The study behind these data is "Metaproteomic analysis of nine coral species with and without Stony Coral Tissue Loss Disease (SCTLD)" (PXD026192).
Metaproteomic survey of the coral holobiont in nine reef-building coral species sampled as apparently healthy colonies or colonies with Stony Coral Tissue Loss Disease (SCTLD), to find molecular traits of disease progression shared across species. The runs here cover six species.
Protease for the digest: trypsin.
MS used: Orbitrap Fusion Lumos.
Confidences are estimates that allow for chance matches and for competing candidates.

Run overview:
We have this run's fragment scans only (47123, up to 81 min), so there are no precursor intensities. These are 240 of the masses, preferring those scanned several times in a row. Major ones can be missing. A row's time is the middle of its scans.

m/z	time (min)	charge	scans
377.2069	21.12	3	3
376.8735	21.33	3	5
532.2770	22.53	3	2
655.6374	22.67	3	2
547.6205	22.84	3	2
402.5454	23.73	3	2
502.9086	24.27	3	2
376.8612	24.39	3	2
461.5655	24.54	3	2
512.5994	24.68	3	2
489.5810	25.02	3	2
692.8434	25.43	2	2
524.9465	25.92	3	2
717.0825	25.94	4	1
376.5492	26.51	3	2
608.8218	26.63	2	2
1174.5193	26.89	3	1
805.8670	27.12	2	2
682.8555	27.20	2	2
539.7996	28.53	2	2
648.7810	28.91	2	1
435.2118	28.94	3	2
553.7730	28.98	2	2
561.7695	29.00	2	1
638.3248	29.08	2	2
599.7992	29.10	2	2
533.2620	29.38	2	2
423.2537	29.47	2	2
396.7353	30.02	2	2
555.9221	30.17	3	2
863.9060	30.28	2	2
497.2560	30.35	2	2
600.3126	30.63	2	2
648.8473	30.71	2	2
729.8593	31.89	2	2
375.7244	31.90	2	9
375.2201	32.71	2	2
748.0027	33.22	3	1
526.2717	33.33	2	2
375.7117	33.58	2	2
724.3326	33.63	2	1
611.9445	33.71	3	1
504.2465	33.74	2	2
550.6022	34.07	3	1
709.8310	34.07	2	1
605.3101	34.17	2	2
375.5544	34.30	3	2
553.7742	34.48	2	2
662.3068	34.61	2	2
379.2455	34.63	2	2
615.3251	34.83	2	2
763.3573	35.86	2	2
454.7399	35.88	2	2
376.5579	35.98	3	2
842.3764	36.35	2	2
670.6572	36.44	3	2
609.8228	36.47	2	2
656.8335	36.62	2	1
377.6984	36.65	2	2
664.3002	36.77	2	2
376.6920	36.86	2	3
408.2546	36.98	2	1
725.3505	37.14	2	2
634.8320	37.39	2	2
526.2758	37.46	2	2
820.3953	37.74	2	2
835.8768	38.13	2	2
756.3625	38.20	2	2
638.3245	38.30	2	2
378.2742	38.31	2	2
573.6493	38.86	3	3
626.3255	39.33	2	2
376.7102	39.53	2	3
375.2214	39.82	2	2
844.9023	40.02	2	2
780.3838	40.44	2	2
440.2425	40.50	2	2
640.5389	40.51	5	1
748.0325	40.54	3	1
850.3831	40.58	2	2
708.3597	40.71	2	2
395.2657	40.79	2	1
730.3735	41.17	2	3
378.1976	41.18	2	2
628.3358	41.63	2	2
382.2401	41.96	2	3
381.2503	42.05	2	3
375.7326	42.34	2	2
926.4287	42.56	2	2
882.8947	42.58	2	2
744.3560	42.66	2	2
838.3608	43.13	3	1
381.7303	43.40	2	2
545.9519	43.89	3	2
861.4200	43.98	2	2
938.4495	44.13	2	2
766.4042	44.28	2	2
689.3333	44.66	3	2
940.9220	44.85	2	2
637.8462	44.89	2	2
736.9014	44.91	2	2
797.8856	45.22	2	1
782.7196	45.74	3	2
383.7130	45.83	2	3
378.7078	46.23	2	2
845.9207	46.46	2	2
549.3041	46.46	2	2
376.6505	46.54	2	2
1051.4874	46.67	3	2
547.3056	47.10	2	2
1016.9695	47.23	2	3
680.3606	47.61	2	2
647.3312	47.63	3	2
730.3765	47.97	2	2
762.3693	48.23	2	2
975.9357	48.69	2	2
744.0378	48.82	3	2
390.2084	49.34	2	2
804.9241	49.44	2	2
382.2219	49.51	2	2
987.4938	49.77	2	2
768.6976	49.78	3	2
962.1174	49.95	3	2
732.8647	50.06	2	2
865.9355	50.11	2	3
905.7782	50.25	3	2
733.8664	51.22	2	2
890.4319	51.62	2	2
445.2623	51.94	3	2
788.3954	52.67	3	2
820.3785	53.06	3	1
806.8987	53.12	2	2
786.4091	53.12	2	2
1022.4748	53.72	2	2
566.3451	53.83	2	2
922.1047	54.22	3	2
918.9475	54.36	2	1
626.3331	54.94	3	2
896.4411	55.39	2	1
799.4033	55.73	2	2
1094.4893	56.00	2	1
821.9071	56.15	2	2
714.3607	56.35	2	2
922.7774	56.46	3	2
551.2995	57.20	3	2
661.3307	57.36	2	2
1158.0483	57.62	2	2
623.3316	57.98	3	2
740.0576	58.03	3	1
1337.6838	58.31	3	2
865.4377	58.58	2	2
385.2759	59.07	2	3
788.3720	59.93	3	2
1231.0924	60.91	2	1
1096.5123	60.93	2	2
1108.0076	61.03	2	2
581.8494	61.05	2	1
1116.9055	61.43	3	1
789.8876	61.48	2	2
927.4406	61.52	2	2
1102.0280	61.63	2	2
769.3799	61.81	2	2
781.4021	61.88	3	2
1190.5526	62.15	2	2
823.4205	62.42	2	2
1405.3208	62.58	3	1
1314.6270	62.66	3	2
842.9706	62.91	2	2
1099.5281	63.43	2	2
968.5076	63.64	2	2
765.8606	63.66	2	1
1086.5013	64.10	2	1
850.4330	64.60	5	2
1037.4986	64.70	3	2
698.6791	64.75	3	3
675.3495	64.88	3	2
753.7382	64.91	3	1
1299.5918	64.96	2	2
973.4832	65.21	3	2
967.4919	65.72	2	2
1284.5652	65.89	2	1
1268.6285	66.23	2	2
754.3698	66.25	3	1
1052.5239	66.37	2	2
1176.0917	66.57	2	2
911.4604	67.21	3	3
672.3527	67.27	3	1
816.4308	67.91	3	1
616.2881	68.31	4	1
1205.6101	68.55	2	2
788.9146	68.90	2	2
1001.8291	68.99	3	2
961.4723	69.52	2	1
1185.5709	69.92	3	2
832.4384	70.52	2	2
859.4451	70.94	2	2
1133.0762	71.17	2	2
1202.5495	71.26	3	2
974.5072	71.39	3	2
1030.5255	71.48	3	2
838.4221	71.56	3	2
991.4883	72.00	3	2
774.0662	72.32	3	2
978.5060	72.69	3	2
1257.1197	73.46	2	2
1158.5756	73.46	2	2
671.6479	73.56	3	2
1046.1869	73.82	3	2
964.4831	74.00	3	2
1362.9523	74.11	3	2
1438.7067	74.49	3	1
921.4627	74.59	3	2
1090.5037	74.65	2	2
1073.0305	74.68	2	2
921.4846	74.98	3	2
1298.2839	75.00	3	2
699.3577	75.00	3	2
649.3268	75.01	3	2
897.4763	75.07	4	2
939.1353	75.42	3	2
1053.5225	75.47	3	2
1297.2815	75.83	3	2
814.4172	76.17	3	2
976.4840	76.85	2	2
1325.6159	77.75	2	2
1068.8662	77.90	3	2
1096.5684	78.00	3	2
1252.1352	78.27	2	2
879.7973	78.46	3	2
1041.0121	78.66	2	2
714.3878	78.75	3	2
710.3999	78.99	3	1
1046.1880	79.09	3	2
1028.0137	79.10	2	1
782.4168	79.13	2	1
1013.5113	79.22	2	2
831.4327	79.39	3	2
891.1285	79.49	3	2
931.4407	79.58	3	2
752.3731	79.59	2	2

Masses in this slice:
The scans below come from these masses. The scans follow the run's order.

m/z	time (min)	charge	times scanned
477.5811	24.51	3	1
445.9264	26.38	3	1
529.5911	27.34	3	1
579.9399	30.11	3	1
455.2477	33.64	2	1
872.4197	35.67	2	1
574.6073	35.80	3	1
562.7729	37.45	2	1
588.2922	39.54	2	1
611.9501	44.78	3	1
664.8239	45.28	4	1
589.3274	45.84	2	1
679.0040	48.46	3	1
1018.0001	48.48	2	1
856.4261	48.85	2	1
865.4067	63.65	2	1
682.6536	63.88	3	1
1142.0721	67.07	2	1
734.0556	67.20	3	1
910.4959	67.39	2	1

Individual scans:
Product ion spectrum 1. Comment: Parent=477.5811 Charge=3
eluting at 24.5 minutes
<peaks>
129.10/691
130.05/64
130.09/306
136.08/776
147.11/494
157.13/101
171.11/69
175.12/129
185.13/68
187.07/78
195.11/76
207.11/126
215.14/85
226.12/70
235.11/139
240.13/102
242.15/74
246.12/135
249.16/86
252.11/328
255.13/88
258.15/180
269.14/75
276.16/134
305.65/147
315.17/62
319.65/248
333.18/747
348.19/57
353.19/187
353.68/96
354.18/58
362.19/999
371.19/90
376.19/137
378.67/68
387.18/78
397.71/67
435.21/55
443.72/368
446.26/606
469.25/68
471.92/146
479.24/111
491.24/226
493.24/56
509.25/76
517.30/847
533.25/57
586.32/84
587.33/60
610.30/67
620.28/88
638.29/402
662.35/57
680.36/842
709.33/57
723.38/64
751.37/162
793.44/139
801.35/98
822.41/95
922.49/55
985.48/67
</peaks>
Call: HNKEEIYAIGEK (confidence 99%)
Identified fragments:
  147.11 y1
  276.16 y2
  333.18 y3
  446.26 y4
  517.30 y5
  680.36 y6
  793.44 y7
  922.49 y8
  252.11 b2
  509.25 b4
  255.13 b4++
  638.29 b5
  319.65 b5++
  751.37 b6
  376.19 b6++
  985.48 b8
  493.24 b8++
  129.10 y1-H2O
  130.09 y1-NH3
  258.15 y2-H2O
  315.17 y3-H2O
  662.35 y6-H2O
  362.19 b3-H2O
  491.24 b4-H2O
  246.12 b4-H2O++
  620.28 b5-H2O
  610.30 a5
  723.38 a6
  157.13 AI-CO internal
  171.11 IG internal
  185.13 AI internal
  187.07 GE internal
  207.11 YA-CO internal
  235.11 YA internal
  242.15 AIG internal
  348.19 IYA internal
  371.19 AIGE internal
  387.18 KEE internal
  136.08 Y immonium

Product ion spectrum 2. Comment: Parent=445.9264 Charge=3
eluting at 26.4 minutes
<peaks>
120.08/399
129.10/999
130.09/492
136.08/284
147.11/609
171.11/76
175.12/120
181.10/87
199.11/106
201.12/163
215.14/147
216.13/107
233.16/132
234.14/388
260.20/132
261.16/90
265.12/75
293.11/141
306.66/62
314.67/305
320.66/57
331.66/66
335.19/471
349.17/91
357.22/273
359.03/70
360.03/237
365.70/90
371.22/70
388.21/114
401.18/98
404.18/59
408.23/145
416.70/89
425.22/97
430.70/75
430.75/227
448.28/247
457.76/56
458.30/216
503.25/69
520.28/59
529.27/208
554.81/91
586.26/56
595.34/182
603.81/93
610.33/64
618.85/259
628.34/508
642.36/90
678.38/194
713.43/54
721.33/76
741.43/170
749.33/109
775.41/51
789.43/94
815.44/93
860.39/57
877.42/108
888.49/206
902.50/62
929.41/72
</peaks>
Call: VKREDIFITSK (confidence 75%) or VKREDLFITSK (confidence 20%)
The sequence fits with Ile and with Leu.
Identified fragments, taking the likeliest candidate:
  147.11 y1
  234.14 y2
  335.19 y3
  448.28 y4
  595.34 y5
  554.81 y9++
  618.85 y10++
  628.34 b5
  314.67 b5++
  741.43 b6
  371.22 b6++
  888.49 b7
  129.10 y1-H2O
  130.09 y1-NH3
  216.13 y2-H2O
  610.33 b5-H2O
  713.43 a6
  215.14 IT internal
  233.16 IF-CO internal
  261.16 IF internal
  401.18 RED internal
  120.08 F immonium

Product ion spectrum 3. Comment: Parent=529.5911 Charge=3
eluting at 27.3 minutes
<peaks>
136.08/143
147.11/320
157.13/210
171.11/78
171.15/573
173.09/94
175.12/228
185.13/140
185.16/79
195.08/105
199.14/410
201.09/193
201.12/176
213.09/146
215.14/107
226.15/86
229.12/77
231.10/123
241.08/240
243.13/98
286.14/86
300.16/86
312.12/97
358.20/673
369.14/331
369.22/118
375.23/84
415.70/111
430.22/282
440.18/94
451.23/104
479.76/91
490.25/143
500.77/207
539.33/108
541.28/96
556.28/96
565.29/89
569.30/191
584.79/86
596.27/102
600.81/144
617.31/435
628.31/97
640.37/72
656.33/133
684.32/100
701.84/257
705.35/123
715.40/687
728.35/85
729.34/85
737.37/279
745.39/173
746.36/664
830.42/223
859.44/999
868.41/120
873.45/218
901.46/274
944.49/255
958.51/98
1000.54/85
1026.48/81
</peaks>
Call: FNEVASAYSEDKAR (confidence 90%)
Identified fragments:
  175.12 y1
  705.35 y6
  868.41 y7
  1026.48 y9
  136.08 Y immonium

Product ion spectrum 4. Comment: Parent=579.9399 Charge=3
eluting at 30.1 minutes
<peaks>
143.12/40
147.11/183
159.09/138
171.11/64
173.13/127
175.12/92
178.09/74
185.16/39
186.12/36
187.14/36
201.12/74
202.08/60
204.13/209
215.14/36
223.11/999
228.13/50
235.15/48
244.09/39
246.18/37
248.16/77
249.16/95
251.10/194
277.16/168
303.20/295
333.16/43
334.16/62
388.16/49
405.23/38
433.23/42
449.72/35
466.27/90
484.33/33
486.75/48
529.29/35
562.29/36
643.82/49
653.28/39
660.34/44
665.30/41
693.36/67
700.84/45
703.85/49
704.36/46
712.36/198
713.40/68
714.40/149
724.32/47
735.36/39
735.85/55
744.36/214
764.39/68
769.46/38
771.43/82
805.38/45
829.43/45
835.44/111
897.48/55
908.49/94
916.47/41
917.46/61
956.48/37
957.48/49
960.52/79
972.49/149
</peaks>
Call: SYSNWQHAQQM[Oxidation]LTK (confidence 99%)
Identified fragments:
  147.11 y1
  248.16 y2
  835.44 y7
  972.49 y8
  486.75 y8++
  643.82 y10++
  700.84 y11++
  744.36 y12++
  251.10 b2
  771.43 y7-CH4SO
  908.49 y8-CH4SO
  712.36 y12-CH4SO++
  735.36 y12-H2O++
  735.85 y12-NH3++
  223.11 a2
  187.14 LT-CO internal
  202.08 SN internal
  215.14 LT internal
  388.16 SNW internal
  159.09 W immonium

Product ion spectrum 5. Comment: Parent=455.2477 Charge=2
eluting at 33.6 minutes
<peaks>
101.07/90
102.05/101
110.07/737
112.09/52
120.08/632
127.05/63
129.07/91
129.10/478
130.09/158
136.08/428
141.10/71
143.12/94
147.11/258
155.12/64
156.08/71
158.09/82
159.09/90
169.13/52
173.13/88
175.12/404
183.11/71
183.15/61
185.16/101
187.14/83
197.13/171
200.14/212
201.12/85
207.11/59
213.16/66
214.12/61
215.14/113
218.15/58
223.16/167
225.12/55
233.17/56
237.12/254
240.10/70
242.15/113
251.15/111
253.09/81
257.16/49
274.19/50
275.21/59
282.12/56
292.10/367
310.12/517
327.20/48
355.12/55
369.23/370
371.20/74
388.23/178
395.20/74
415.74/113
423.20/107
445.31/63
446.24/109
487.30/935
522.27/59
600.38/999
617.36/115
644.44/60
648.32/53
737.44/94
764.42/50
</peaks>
Call: GDHLVNVR (confidence 99%)
Identified fragments:
  175.12 y1
  274.19 y2
  388.23 y3
  487.30 y4
  600.38 y5
  737.44 y6
  369.23 y6++
  310.12 b3
  423.20 b4
  522.27 b5
  158.09 y1-NH3
  257.16 y2-NH3
  371.20 y3-NH3
  292.10 b3-H2O
  282.12 a3
  395.20 a4
  446.24 precursor-H2O++
  185.16 LV-CO internal
  213.16 LV internal
  214.12 VN internal
  223.16 HL-CO internal
  251.15 HL internal
  253.09 DH internal
  327.20 LVN internal
  110.07 H immonium
  112.09 R-NH3 immonium

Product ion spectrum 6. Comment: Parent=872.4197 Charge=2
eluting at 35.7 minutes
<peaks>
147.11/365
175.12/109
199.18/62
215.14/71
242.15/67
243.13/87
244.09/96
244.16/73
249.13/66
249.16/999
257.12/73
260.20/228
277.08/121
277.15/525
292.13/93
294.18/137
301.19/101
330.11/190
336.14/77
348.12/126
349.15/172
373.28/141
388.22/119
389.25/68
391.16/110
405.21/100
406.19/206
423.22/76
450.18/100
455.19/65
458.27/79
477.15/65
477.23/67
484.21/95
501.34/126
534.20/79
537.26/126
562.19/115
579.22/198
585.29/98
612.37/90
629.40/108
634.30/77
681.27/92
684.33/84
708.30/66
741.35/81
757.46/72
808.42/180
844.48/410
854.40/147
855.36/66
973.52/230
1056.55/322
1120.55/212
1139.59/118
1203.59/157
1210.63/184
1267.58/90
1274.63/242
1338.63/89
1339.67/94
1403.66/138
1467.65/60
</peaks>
Call: YLEAM[Oxidation]M[Oxidation]ESQQQLIK (confidence 99%)
Identified fragments:
  147.11 y1
  260.20 y2
  373.28 y3
  501.34 y4
  629.40 y5
  757.46 y6
  844.48 y7
  973.52 y8
  1120.55 y9
  1267.58 y10
  634.30 y10++
  1338.63 y11
  1467.65 y12
  277.15 b2
  406.19 b3
  477.23 b4
  612.37 y5-NH3
  1056.55 y9-CH4SO
  1274.63 y11-CH4SO
  249.16 a2
  215.14 LE-CO internal
  242.15 QL internal
  243.13 LE internal
  257.12 QQ internal
  277.08 M[Oxidation]E internal
  330.11 EAM[Oxidation]-H2O internal
  348.12 EAM[Oxidation] internal

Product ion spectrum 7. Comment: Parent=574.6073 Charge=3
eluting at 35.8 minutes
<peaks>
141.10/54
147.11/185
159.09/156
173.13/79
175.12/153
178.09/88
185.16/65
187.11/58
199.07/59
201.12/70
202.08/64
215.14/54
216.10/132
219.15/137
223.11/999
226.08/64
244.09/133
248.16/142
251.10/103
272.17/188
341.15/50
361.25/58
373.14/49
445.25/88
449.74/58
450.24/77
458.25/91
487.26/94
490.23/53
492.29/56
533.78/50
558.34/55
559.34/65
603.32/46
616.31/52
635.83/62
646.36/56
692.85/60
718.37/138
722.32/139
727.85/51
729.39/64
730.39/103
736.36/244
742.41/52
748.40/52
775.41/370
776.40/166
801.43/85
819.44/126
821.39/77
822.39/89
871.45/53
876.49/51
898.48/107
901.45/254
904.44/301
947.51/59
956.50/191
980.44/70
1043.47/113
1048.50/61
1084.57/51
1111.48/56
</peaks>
Compared with scan 4, the neutral mass is about 16.00 Da lighter. Recurring here: scan 4's b2, y1 and y2. Shifted by that mass, divided by the ion's charge: scan 4's y7 to 819.44, y8 to 956.50, y10++ to 635.83, y11++ to 692.85, y12++ to 736.36.
Call: SYSNWQHAQQMLTK (confidence 99%)
Identified fragments:
  147.11 y1
  248.16 y2
  361.25 y3
  492.29 y4
  748.40 y6
  819.44 y7
  956.50 y8
  1084.57 y9
  635.83 y10++
  692.85 y11++
  736.36 y12++
  251.10 b2
  603.32 y5-NH3
  730.39 y6-H2O
  801.43 y7-H2O
  533.78 y9-H2O++
  727.85 y12-NH3++
  223.11 a2
  159.09 W immonium

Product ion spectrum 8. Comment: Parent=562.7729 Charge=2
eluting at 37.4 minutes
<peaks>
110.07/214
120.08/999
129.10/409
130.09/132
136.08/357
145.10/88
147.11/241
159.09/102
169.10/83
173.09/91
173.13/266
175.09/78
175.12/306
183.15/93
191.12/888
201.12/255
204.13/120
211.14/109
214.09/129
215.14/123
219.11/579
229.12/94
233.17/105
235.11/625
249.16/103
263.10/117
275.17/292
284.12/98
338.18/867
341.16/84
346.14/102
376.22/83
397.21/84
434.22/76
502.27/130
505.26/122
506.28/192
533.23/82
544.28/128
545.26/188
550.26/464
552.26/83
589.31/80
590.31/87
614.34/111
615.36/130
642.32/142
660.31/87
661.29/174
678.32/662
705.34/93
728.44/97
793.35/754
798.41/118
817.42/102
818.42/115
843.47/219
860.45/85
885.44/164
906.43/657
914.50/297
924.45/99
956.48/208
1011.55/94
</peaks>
Call: AFLDQPDYR (confidence 99%)
Identified fragments:
  175.12 y1
  338.18 y2
  550.26 y4
  678.32 y5
  793.35 y6
  906.43 y7
  219.11 b2
  533.23 y4-NH3
  660.31 y5-H2O
  661.29 y5-NH3
  191.12 a2
  201.12 LD-CO internal
  229.12 LD internal
  120.08 F immonium
  136.08 Y immonium

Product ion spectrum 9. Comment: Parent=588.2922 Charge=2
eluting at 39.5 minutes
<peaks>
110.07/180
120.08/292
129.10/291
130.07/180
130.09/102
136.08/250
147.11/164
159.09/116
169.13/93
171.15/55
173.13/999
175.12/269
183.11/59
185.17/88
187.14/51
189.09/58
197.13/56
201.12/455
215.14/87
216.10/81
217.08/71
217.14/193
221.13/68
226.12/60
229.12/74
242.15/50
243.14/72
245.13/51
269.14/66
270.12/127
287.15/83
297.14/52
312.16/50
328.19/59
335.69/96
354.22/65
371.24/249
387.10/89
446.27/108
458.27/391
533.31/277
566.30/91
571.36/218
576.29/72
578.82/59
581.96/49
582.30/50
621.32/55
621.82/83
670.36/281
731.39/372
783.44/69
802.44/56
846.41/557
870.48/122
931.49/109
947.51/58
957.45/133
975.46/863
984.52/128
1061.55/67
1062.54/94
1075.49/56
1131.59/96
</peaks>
Call: SLEDC[Carbamidomethyl]LSPVR (confidence 99%)
Identified fragments:
  175.12 y1
  371.24 y3
  458.27 y4
  571.36 y5
  731.39 y6
  846.41 y7
  975.46 y8
  201.12 b2
  354.22 y3-NH3
  957.45 y8-H2O
  183.11 b2-H2O
  312.16 b3-H2O
  173.13 a2
  169.13 PV-CO internal
  197.13 PV internal
  215.14 LE-CO internal
  243.14 LE internal

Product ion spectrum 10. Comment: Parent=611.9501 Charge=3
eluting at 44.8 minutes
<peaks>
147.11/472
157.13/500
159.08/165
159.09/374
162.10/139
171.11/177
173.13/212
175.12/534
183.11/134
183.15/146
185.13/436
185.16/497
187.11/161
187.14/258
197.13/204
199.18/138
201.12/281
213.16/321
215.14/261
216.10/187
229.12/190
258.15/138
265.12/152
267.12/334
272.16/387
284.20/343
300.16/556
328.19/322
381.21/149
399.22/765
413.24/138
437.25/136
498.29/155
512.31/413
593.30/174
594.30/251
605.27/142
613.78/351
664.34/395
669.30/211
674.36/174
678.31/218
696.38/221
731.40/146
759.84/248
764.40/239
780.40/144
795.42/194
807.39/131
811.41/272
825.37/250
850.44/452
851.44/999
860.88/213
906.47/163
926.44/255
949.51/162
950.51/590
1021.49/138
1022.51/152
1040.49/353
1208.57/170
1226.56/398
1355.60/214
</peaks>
Call: IAMYEWNDDKMYVR (confidence 99%)
Identified fragments:
  175.12 y1
  437.25 y3
  696.38 y5
  811.41 y6
  926.44 y7
  1040.49 y8
  1226.56 y9
  613.78 y9++
  1355.60 y10
  678.31 y10++
  759.84 y11++
  825.37 y12++
  860.88 y13++
  185.13 b2
  605.27 y9-NH3++
  669.30 y10-H2O++
  157.13 a2
  159.09 W immonium

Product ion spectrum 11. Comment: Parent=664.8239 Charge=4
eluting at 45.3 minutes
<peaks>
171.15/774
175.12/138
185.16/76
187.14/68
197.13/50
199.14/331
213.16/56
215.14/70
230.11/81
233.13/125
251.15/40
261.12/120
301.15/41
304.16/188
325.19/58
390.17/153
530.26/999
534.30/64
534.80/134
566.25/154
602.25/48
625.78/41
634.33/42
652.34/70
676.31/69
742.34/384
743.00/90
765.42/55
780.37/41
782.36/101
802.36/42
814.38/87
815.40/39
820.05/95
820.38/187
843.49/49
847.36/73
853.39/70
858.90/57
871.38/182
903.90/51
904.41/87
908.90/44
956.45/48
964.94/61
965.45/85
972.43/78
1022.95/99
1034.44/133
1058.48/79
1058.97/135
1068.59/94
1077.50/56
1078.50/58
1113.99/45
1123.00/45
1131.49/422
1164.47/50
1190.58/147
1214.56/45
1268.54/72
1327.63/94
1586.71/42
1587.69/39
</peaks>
Call: VVLTQATHLYFDHPYEPDPEER (confidence 99%)
Identified fragments:
  175.12 y1
  304.16 y2
  530.26 y4
  742.34 y6
  871.38 y7
  1034.44 y8
  1131.49 y9
  566.25 y9++
  847.36 y13++
  903.90 y14++
  972.43 y15++
  1022.95 y16++
  1058.48 y17++
  782.36 y19+++
  820.05 y20+++
  199.14 b2
  625.78 y10-H2O++
  1113.99 y18-NH3++
  171.15 a2
  185.16 VL-CO internal
  187.14 LT-CO internal
  197.13 LT-H2O internal
  213.16 VL internal
  215.14 LT internal
  230.11 TQ internal
  233.13 PY-CO internal
  251.15 HL internal
  261.12 PY internal
  301.15 TQA internal
  390.17 PYE internal
  602.25 PYEPD internal
  820.38 y20+++ isotope
  904.41 y14++ isotope
  1058.97 y17++ isotope

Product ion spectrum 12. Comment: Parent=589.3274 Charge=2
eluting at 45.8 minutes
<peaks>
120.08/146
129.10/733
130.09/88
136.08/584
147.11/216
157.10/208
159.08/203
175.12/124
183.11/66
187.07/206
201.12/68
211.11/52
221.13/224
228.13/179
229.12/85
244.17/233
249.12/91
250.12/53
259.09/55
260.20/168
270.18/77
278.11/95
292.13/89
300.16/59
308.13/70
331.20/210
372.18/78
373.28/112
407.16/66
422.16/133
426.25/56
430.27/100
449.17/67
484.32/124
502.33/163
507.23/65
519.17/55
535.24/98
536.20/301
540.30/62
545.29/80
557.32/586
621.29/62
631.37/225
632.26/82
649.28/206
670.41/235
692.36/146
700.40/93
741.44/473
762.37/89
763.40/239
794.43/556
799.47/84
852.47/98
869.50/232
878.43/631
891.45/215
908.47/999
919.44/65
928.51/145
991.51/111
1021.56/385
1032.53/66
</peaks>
Call: GVINYEEIIK (confidence 99%)
Identified fragments:
  147.11 y1
  260.20 y2
  373.28 y3
  502.33 y4
  631.37 y5
  794.43 y6
  908.47 y7
  1021.56 y8
  157.10 b2
  270.18 b3
  130.09 y1-NH3
  891.45 y7-NH3
  129.10 a2
  228.13 IN internal
  250.12 NY-CO internal
  259.09 EE internal
  278.11 NY internal
  372.18 EEI internal
  407.16 NYE internal
  422.16 YEE internal
  535.24 YEEI internal
  536.20 NYEE internal
  136.08 Y immonium
Further peaks fit a co-eluting peptide: TFEVTDLPVR/2 at m/z 588.82, with y1 175.12, b2 249.12, y4 484.32, y6 700.40, y7 799.47, y8 928.51

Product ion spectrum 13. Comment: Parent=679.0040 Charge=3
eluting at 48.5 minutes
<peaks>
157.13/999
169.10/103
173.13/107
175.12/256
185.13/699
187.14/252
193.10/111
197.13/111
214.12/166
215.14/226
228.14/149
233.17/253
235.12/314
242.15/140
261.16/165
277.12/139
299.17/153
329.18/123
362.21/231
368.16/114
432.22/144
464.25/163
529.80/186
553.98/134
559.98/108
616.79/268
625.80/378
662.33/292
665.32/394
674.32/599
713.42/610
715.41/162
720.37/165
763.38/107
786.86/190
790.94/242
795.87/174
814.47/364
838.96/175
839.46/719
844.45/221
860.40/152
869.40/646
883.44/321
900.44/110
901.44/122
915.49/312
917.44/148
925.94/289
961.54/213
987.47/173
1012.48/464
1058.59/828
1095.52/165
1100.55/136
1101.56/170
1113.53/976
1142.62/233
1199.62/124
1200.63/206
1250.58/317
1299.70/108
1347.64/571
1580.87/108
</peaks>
Call: ALIFENPHTEYTMEALR (confidence 99%)
Identified fragments:
  175.12 y1
  720.37 y6
  883.44 y7
  1012.48 y8
  1113.53 y9
  1250.58 y10
  625.80 y10++
  1347.64 y11
  674.32 y11++
  795.87 y13++
  869.40 y14++
  925.94 y15++
  185.13 b2
  1095.52 y9-H2O
  616.79 y10-H2O++
  665.32 y11-H2O++
  786.86 y13-H2O++
  860.40 y14-H2O++
  917.44 y15-NH3++
  157.13 a2
  233.17 IF-CO internal
  235.12 PH internal
  261.16 IF internal
  277.12 FE internal

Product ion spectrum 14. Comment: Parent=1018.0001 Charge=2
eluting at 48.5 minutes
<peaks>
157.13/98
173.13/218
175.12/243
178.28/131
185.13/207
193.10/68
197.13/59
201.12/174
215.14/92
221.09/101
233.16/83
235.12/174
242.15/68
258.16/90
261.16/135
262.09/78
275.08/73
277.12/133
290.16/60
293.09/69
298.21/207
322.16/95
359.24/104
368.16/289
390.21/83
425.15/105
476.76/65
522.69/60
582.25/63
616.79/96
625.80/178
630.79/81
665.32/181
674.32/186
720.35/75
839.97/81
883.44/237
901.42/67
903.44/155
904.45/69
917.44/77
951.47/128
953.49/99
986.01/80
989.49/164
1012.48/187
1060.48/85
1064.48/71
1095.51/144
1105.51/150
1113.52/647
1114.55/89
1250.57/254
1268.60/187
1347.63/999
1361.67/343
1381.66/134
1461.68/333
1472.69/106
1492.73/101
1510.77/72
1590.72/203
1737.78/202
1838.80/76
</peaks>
The same neutral mass as scan 13, in a different charge state and at about the same time. Recurring here: that scan's b2, y1, y7, y8, y9, y10++, y11 and y11++.
Call: ALIFENPHTEYTMEALR (confidence 99%)
Identified fragments:
  175.12 y1
  359.24 y3
  883.44 y7
  1012.48 y8
  1113.52 y9
  625.80 y10++
  1347.63 y11
  674.32 y11++
  1461.68 y12
  1590.72 y13
  1737.78 y14
  185.13 b2
  298.21 b3
  1095.51 y9-H2O
  616.79 y10-H2O++
  665.32 y11-H2O++
  917.44 y15-NH3++
  157.13 a2
  233.16 IF-CO internal
  235.12 PH internal
  261.16 IF internal
  277.12 FE internal

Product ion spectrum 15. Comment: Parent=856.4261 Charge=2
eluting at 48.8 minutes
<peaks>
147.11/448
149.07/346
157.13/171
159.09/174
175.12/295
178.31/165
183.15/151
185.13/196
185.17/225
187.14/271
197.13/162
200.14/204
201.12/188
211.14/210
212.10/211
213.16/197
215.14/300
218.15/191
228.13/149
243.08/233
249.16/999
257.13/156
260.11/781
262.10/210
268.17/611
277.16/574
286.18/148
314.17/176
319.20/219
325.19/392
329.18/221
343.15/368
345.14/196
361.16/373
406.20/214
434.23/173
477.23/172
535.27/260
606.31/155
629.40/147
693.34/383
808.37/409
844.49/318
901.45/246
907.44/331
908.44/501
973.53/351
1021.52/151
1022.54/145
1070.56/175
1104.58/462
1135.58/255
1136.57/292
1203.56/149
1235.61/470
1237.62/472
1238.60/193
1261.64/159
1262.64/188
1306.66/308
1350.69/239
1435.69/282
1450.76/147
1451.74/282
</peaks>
Compared with scan 6, this peptide measures about 31.99 Da lighter. The peaks in common include that scan's b2, b3, b4, y1, y5, y7 and y8. Shifted by that mass: that scan's y10 to 1235.61, y11 to 1306.66, y12 to 1435.69.
Call: YLEAMMESQQQLIK (confidence 99%)
Identified fragments:
  147.11 y1
  629.40 y5
  844.49 y7
  973.53 y8
  1104.58 y9
  1235.61 y10
  1306.66 y11
  1435.69 y12
  277.16 b2
  406.20 b3
  477.23 b4
  249.16 a2
  314.17 LEA internal
  345.14 ESQ internal

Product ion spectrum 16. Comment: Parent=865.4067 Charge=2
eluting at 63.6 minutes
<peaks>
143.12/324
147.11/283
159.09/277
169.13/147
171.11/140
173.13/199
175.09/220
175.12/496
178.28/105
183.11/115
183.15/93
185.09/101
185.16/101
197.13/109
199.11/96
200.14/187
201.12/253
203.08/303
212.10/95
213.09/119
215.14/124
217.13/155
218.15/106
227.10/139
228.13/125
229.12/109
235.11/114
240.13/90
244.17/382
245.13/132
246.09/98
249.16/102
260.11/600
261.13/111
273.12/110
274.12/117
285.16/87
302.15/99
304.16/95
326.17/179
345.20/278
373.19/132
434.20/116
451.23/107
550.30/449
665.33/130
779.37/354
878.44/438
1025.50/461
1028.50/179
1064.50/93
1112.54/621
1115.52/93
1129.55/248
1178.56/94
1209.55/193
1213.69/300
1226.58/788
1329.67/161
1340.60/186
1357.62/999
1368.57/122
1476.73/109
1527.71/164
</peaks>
Call: AMGIMNSFVNDVFER (confidence 99%)
Identified fragments:
  175.12 y1
  304.16 y2
  451.23 y3
  550.30 y4
  665.33 y5
  779.37 y6
  878.44 y7
  1025.50 y8
  1112.54 y9
  1226.58 y10
  1357.62 y11
  203.08 b2
  260.11 b3
  373.19 b4
  434.20 y3-NH3
  1209.55 y10-NH3
  1340.60 y11-NH3
  175.09 a2
  345.20 a4
  143.12 GI-CO internal
  171.11 GI internal
  235.11 SF internal
  246.09 MN internal
  302.15 MGI internal

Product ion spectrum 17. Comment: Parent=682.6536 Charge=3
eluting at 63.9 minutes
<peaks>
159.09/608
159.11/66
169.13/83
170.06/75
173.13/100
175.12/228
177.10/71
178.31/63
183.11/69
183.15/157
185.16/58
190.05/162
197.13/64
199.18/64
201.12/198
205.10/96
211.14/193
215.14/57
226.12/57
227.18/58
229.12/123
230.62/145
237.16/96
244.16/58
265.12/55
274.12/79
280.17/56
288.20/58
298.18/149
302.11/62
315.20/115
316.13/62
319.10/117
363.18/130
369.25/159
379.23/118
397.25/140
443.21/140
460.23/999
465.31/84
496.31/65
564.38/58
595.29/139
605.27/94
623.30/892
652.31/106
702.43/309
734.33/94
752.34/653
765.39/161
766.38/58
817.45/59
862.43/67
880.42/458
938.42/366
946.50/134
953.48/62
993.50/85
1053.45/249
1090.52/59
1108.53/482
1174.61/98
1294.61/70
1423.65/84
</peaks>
Call: KFGFDGLDLDWEYPGMR (confidence 99%)
Identified fragments:
  175.12 y1
  363.18 y3
  460.23 y4
  230.62 y4++
  623.30 y5
  752.34 y6
  938.42 y7
  1053.45 y8
  595.29 b5
  652.31 b6
  765.39 b7
  880.42 b8
  993.50 b9
  1108.53 b10
  1294.61 b11
  1423.65 b12
  443.21 y4-NH3
  734.33 y6-H2O
  1090.52 b10-H2O
  177.10 FG-CO internal
  201.12 LD-CO internal
  205.10 FG internal
  229.12 LD internal
  274.12 DW-CO internal
  302.11 DW internal
  316.13 WE internal
  159.09 W immonium

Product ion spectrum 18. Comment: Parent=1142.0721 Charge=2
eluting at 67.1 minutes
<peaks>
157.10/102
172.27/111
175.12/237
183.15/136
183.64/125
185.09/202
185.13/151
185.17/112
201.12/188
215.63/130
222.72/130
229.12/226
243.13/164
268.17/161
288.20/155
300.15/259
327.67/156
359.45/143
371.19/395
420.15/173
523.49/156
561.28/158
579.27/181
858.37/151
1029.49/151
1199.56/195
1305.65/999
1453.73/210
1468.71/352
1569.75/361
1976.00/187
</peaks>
Call: DLAAIMVTYPSTNGVFEEGIR (confidence 90%)
Identified fragments:
  175.12 y1
  288.20 y2
  561.28 y10++
  1305.65 y12
  1468.71 y13
  1569.75 y14
  229.12 b2
  300.15 b3
  371.19 b4
  201.12 a2
  157.10 GV internal
  185.09 PS internal
  185.13 LA internal

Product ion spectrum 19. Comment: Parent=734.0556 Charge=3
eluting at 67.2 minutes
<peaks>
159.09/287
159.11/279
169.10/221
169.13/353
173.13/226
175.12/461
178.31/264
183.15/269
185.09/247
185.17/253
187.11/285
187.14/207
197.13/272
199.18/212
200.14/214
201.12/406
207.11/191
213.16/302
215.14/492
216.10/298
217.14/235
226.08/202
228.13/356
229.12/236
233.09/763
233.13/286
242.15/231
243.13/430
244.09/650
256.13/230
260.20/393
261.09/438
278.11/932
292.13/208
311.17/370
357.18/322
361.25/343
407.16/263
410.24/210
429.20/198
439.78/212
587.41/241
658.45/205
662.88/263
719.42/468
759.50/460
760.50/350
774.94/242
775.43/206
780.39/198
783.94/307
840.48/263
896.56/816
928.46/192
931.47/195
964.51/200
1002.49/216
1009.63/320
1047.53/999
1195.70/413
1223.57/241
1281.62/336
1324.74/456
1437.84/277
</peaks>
Call: YNENLELEDAIHTAILTLK (confidence 99%)
Identified fragments:
  260.20 y2
  361.25 y3
  587.41 y5
  658.45 y6
  759.50 y7
  896.56 y8
  1009.63 y9
  1195.70 y11
  1324.74 y12
  662.88 y12++
  1437.84 y13
  719.42 y13++
  783.94 y14++
  840.48 y15++
  278.11 b2
  407.16 b3
  439.78 y8-H2O++
  774.94 y14-H2O++
  775.43 y14-NH3++
  261.09 b2-NH3
  357.18 ENL internal
  429.20 LEDA internal

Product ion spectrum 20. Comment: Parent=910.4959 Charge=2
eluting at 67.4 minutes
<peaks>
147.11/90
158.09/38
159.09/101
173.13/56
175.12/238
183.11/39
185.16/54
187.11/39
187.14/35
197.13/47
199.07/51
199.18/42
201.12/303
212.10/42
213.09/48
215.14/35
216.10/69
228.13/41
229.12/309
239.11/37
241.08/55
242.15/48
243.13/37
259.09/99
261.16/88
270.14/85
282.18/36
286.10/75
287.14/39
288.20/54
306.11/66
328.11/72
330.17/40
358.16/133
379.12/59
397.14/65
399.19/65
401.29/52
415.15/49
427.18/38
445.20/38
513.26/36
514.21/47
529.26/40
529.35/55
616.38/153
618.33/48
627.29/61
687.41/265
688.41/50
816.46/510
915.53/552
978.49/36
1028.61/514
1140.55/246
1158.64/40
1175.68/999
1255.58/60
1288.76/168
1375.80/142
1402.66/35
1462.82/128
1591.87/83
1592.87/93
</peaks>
Call: VEESSIFLVEASQILR (confidence 99%)
Identified fragments:
  175.12 y1
  288.20 y2
  401.29 y3
  529.35 y4
  616.38 y5
  687.41 y6
  816.46 y7
  915.53 y8
  1028.61 y9
  1175.68 y10
  1288.76 y11
  1375.80 y12
  1462.82 y13
  1591.87 y14
  229.12 b2
  358.16 b3
  445.20 b4
  158.09 y1-NH3
  427.18 b4-H2O
  514.21 b5-H2O
  627.29 b6-H2O
  201.12 a2
  216.10 SQ internal
  241.08 EE-H2O internal
  242.15 QI internal
  259.09 EE internal
  261.16 IF internal
  287.14 ASQ internal
  1592.87 y14 isotope

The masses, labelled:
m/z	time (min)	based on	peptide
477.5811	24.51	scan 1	HNKEEIYAIGEK
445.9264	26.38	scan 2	VKREDIFITSK (I or L uncertain)
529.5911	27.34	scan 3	FNEVASAYSEDKAR
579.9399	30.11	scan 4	SYSNWQHAQQM[Oxidation]LTK
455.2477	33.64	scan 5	GDHLVNVR
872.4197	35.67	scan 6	YLEAM[Oxidation]M[Oxidation]ESQQQLIK
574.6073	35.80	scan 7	SYSNWQHAQQMLTK
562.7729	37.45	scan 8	AFLDQPDYR
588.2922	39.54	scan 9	SLEDC[Carbamidomethyl]LSPVR
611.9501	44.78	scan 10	IAMYEWNDDKMYVR
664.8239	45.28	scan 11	VVLTQATHLYFDHPYEPDPEER
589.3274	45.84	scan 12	GVINYEEIIK
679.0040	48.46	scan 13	ALIFENPHTEYTMEALR
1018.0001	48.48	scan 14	ALIFENPHTEYTMEALR
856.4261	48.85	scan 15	YLEAMMESQQQLIK
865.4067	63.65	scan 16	AMGIMNSFVNDVFER
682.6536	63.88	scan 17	KFGFDGLDLDWEYPGMR
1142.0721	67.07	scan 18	DLAAIMVTYPSTNGVFEEGIR
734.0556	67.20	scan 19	YNENLELEDAIHTAILTLK
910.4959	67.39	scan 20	VEESSIFLVEASQILR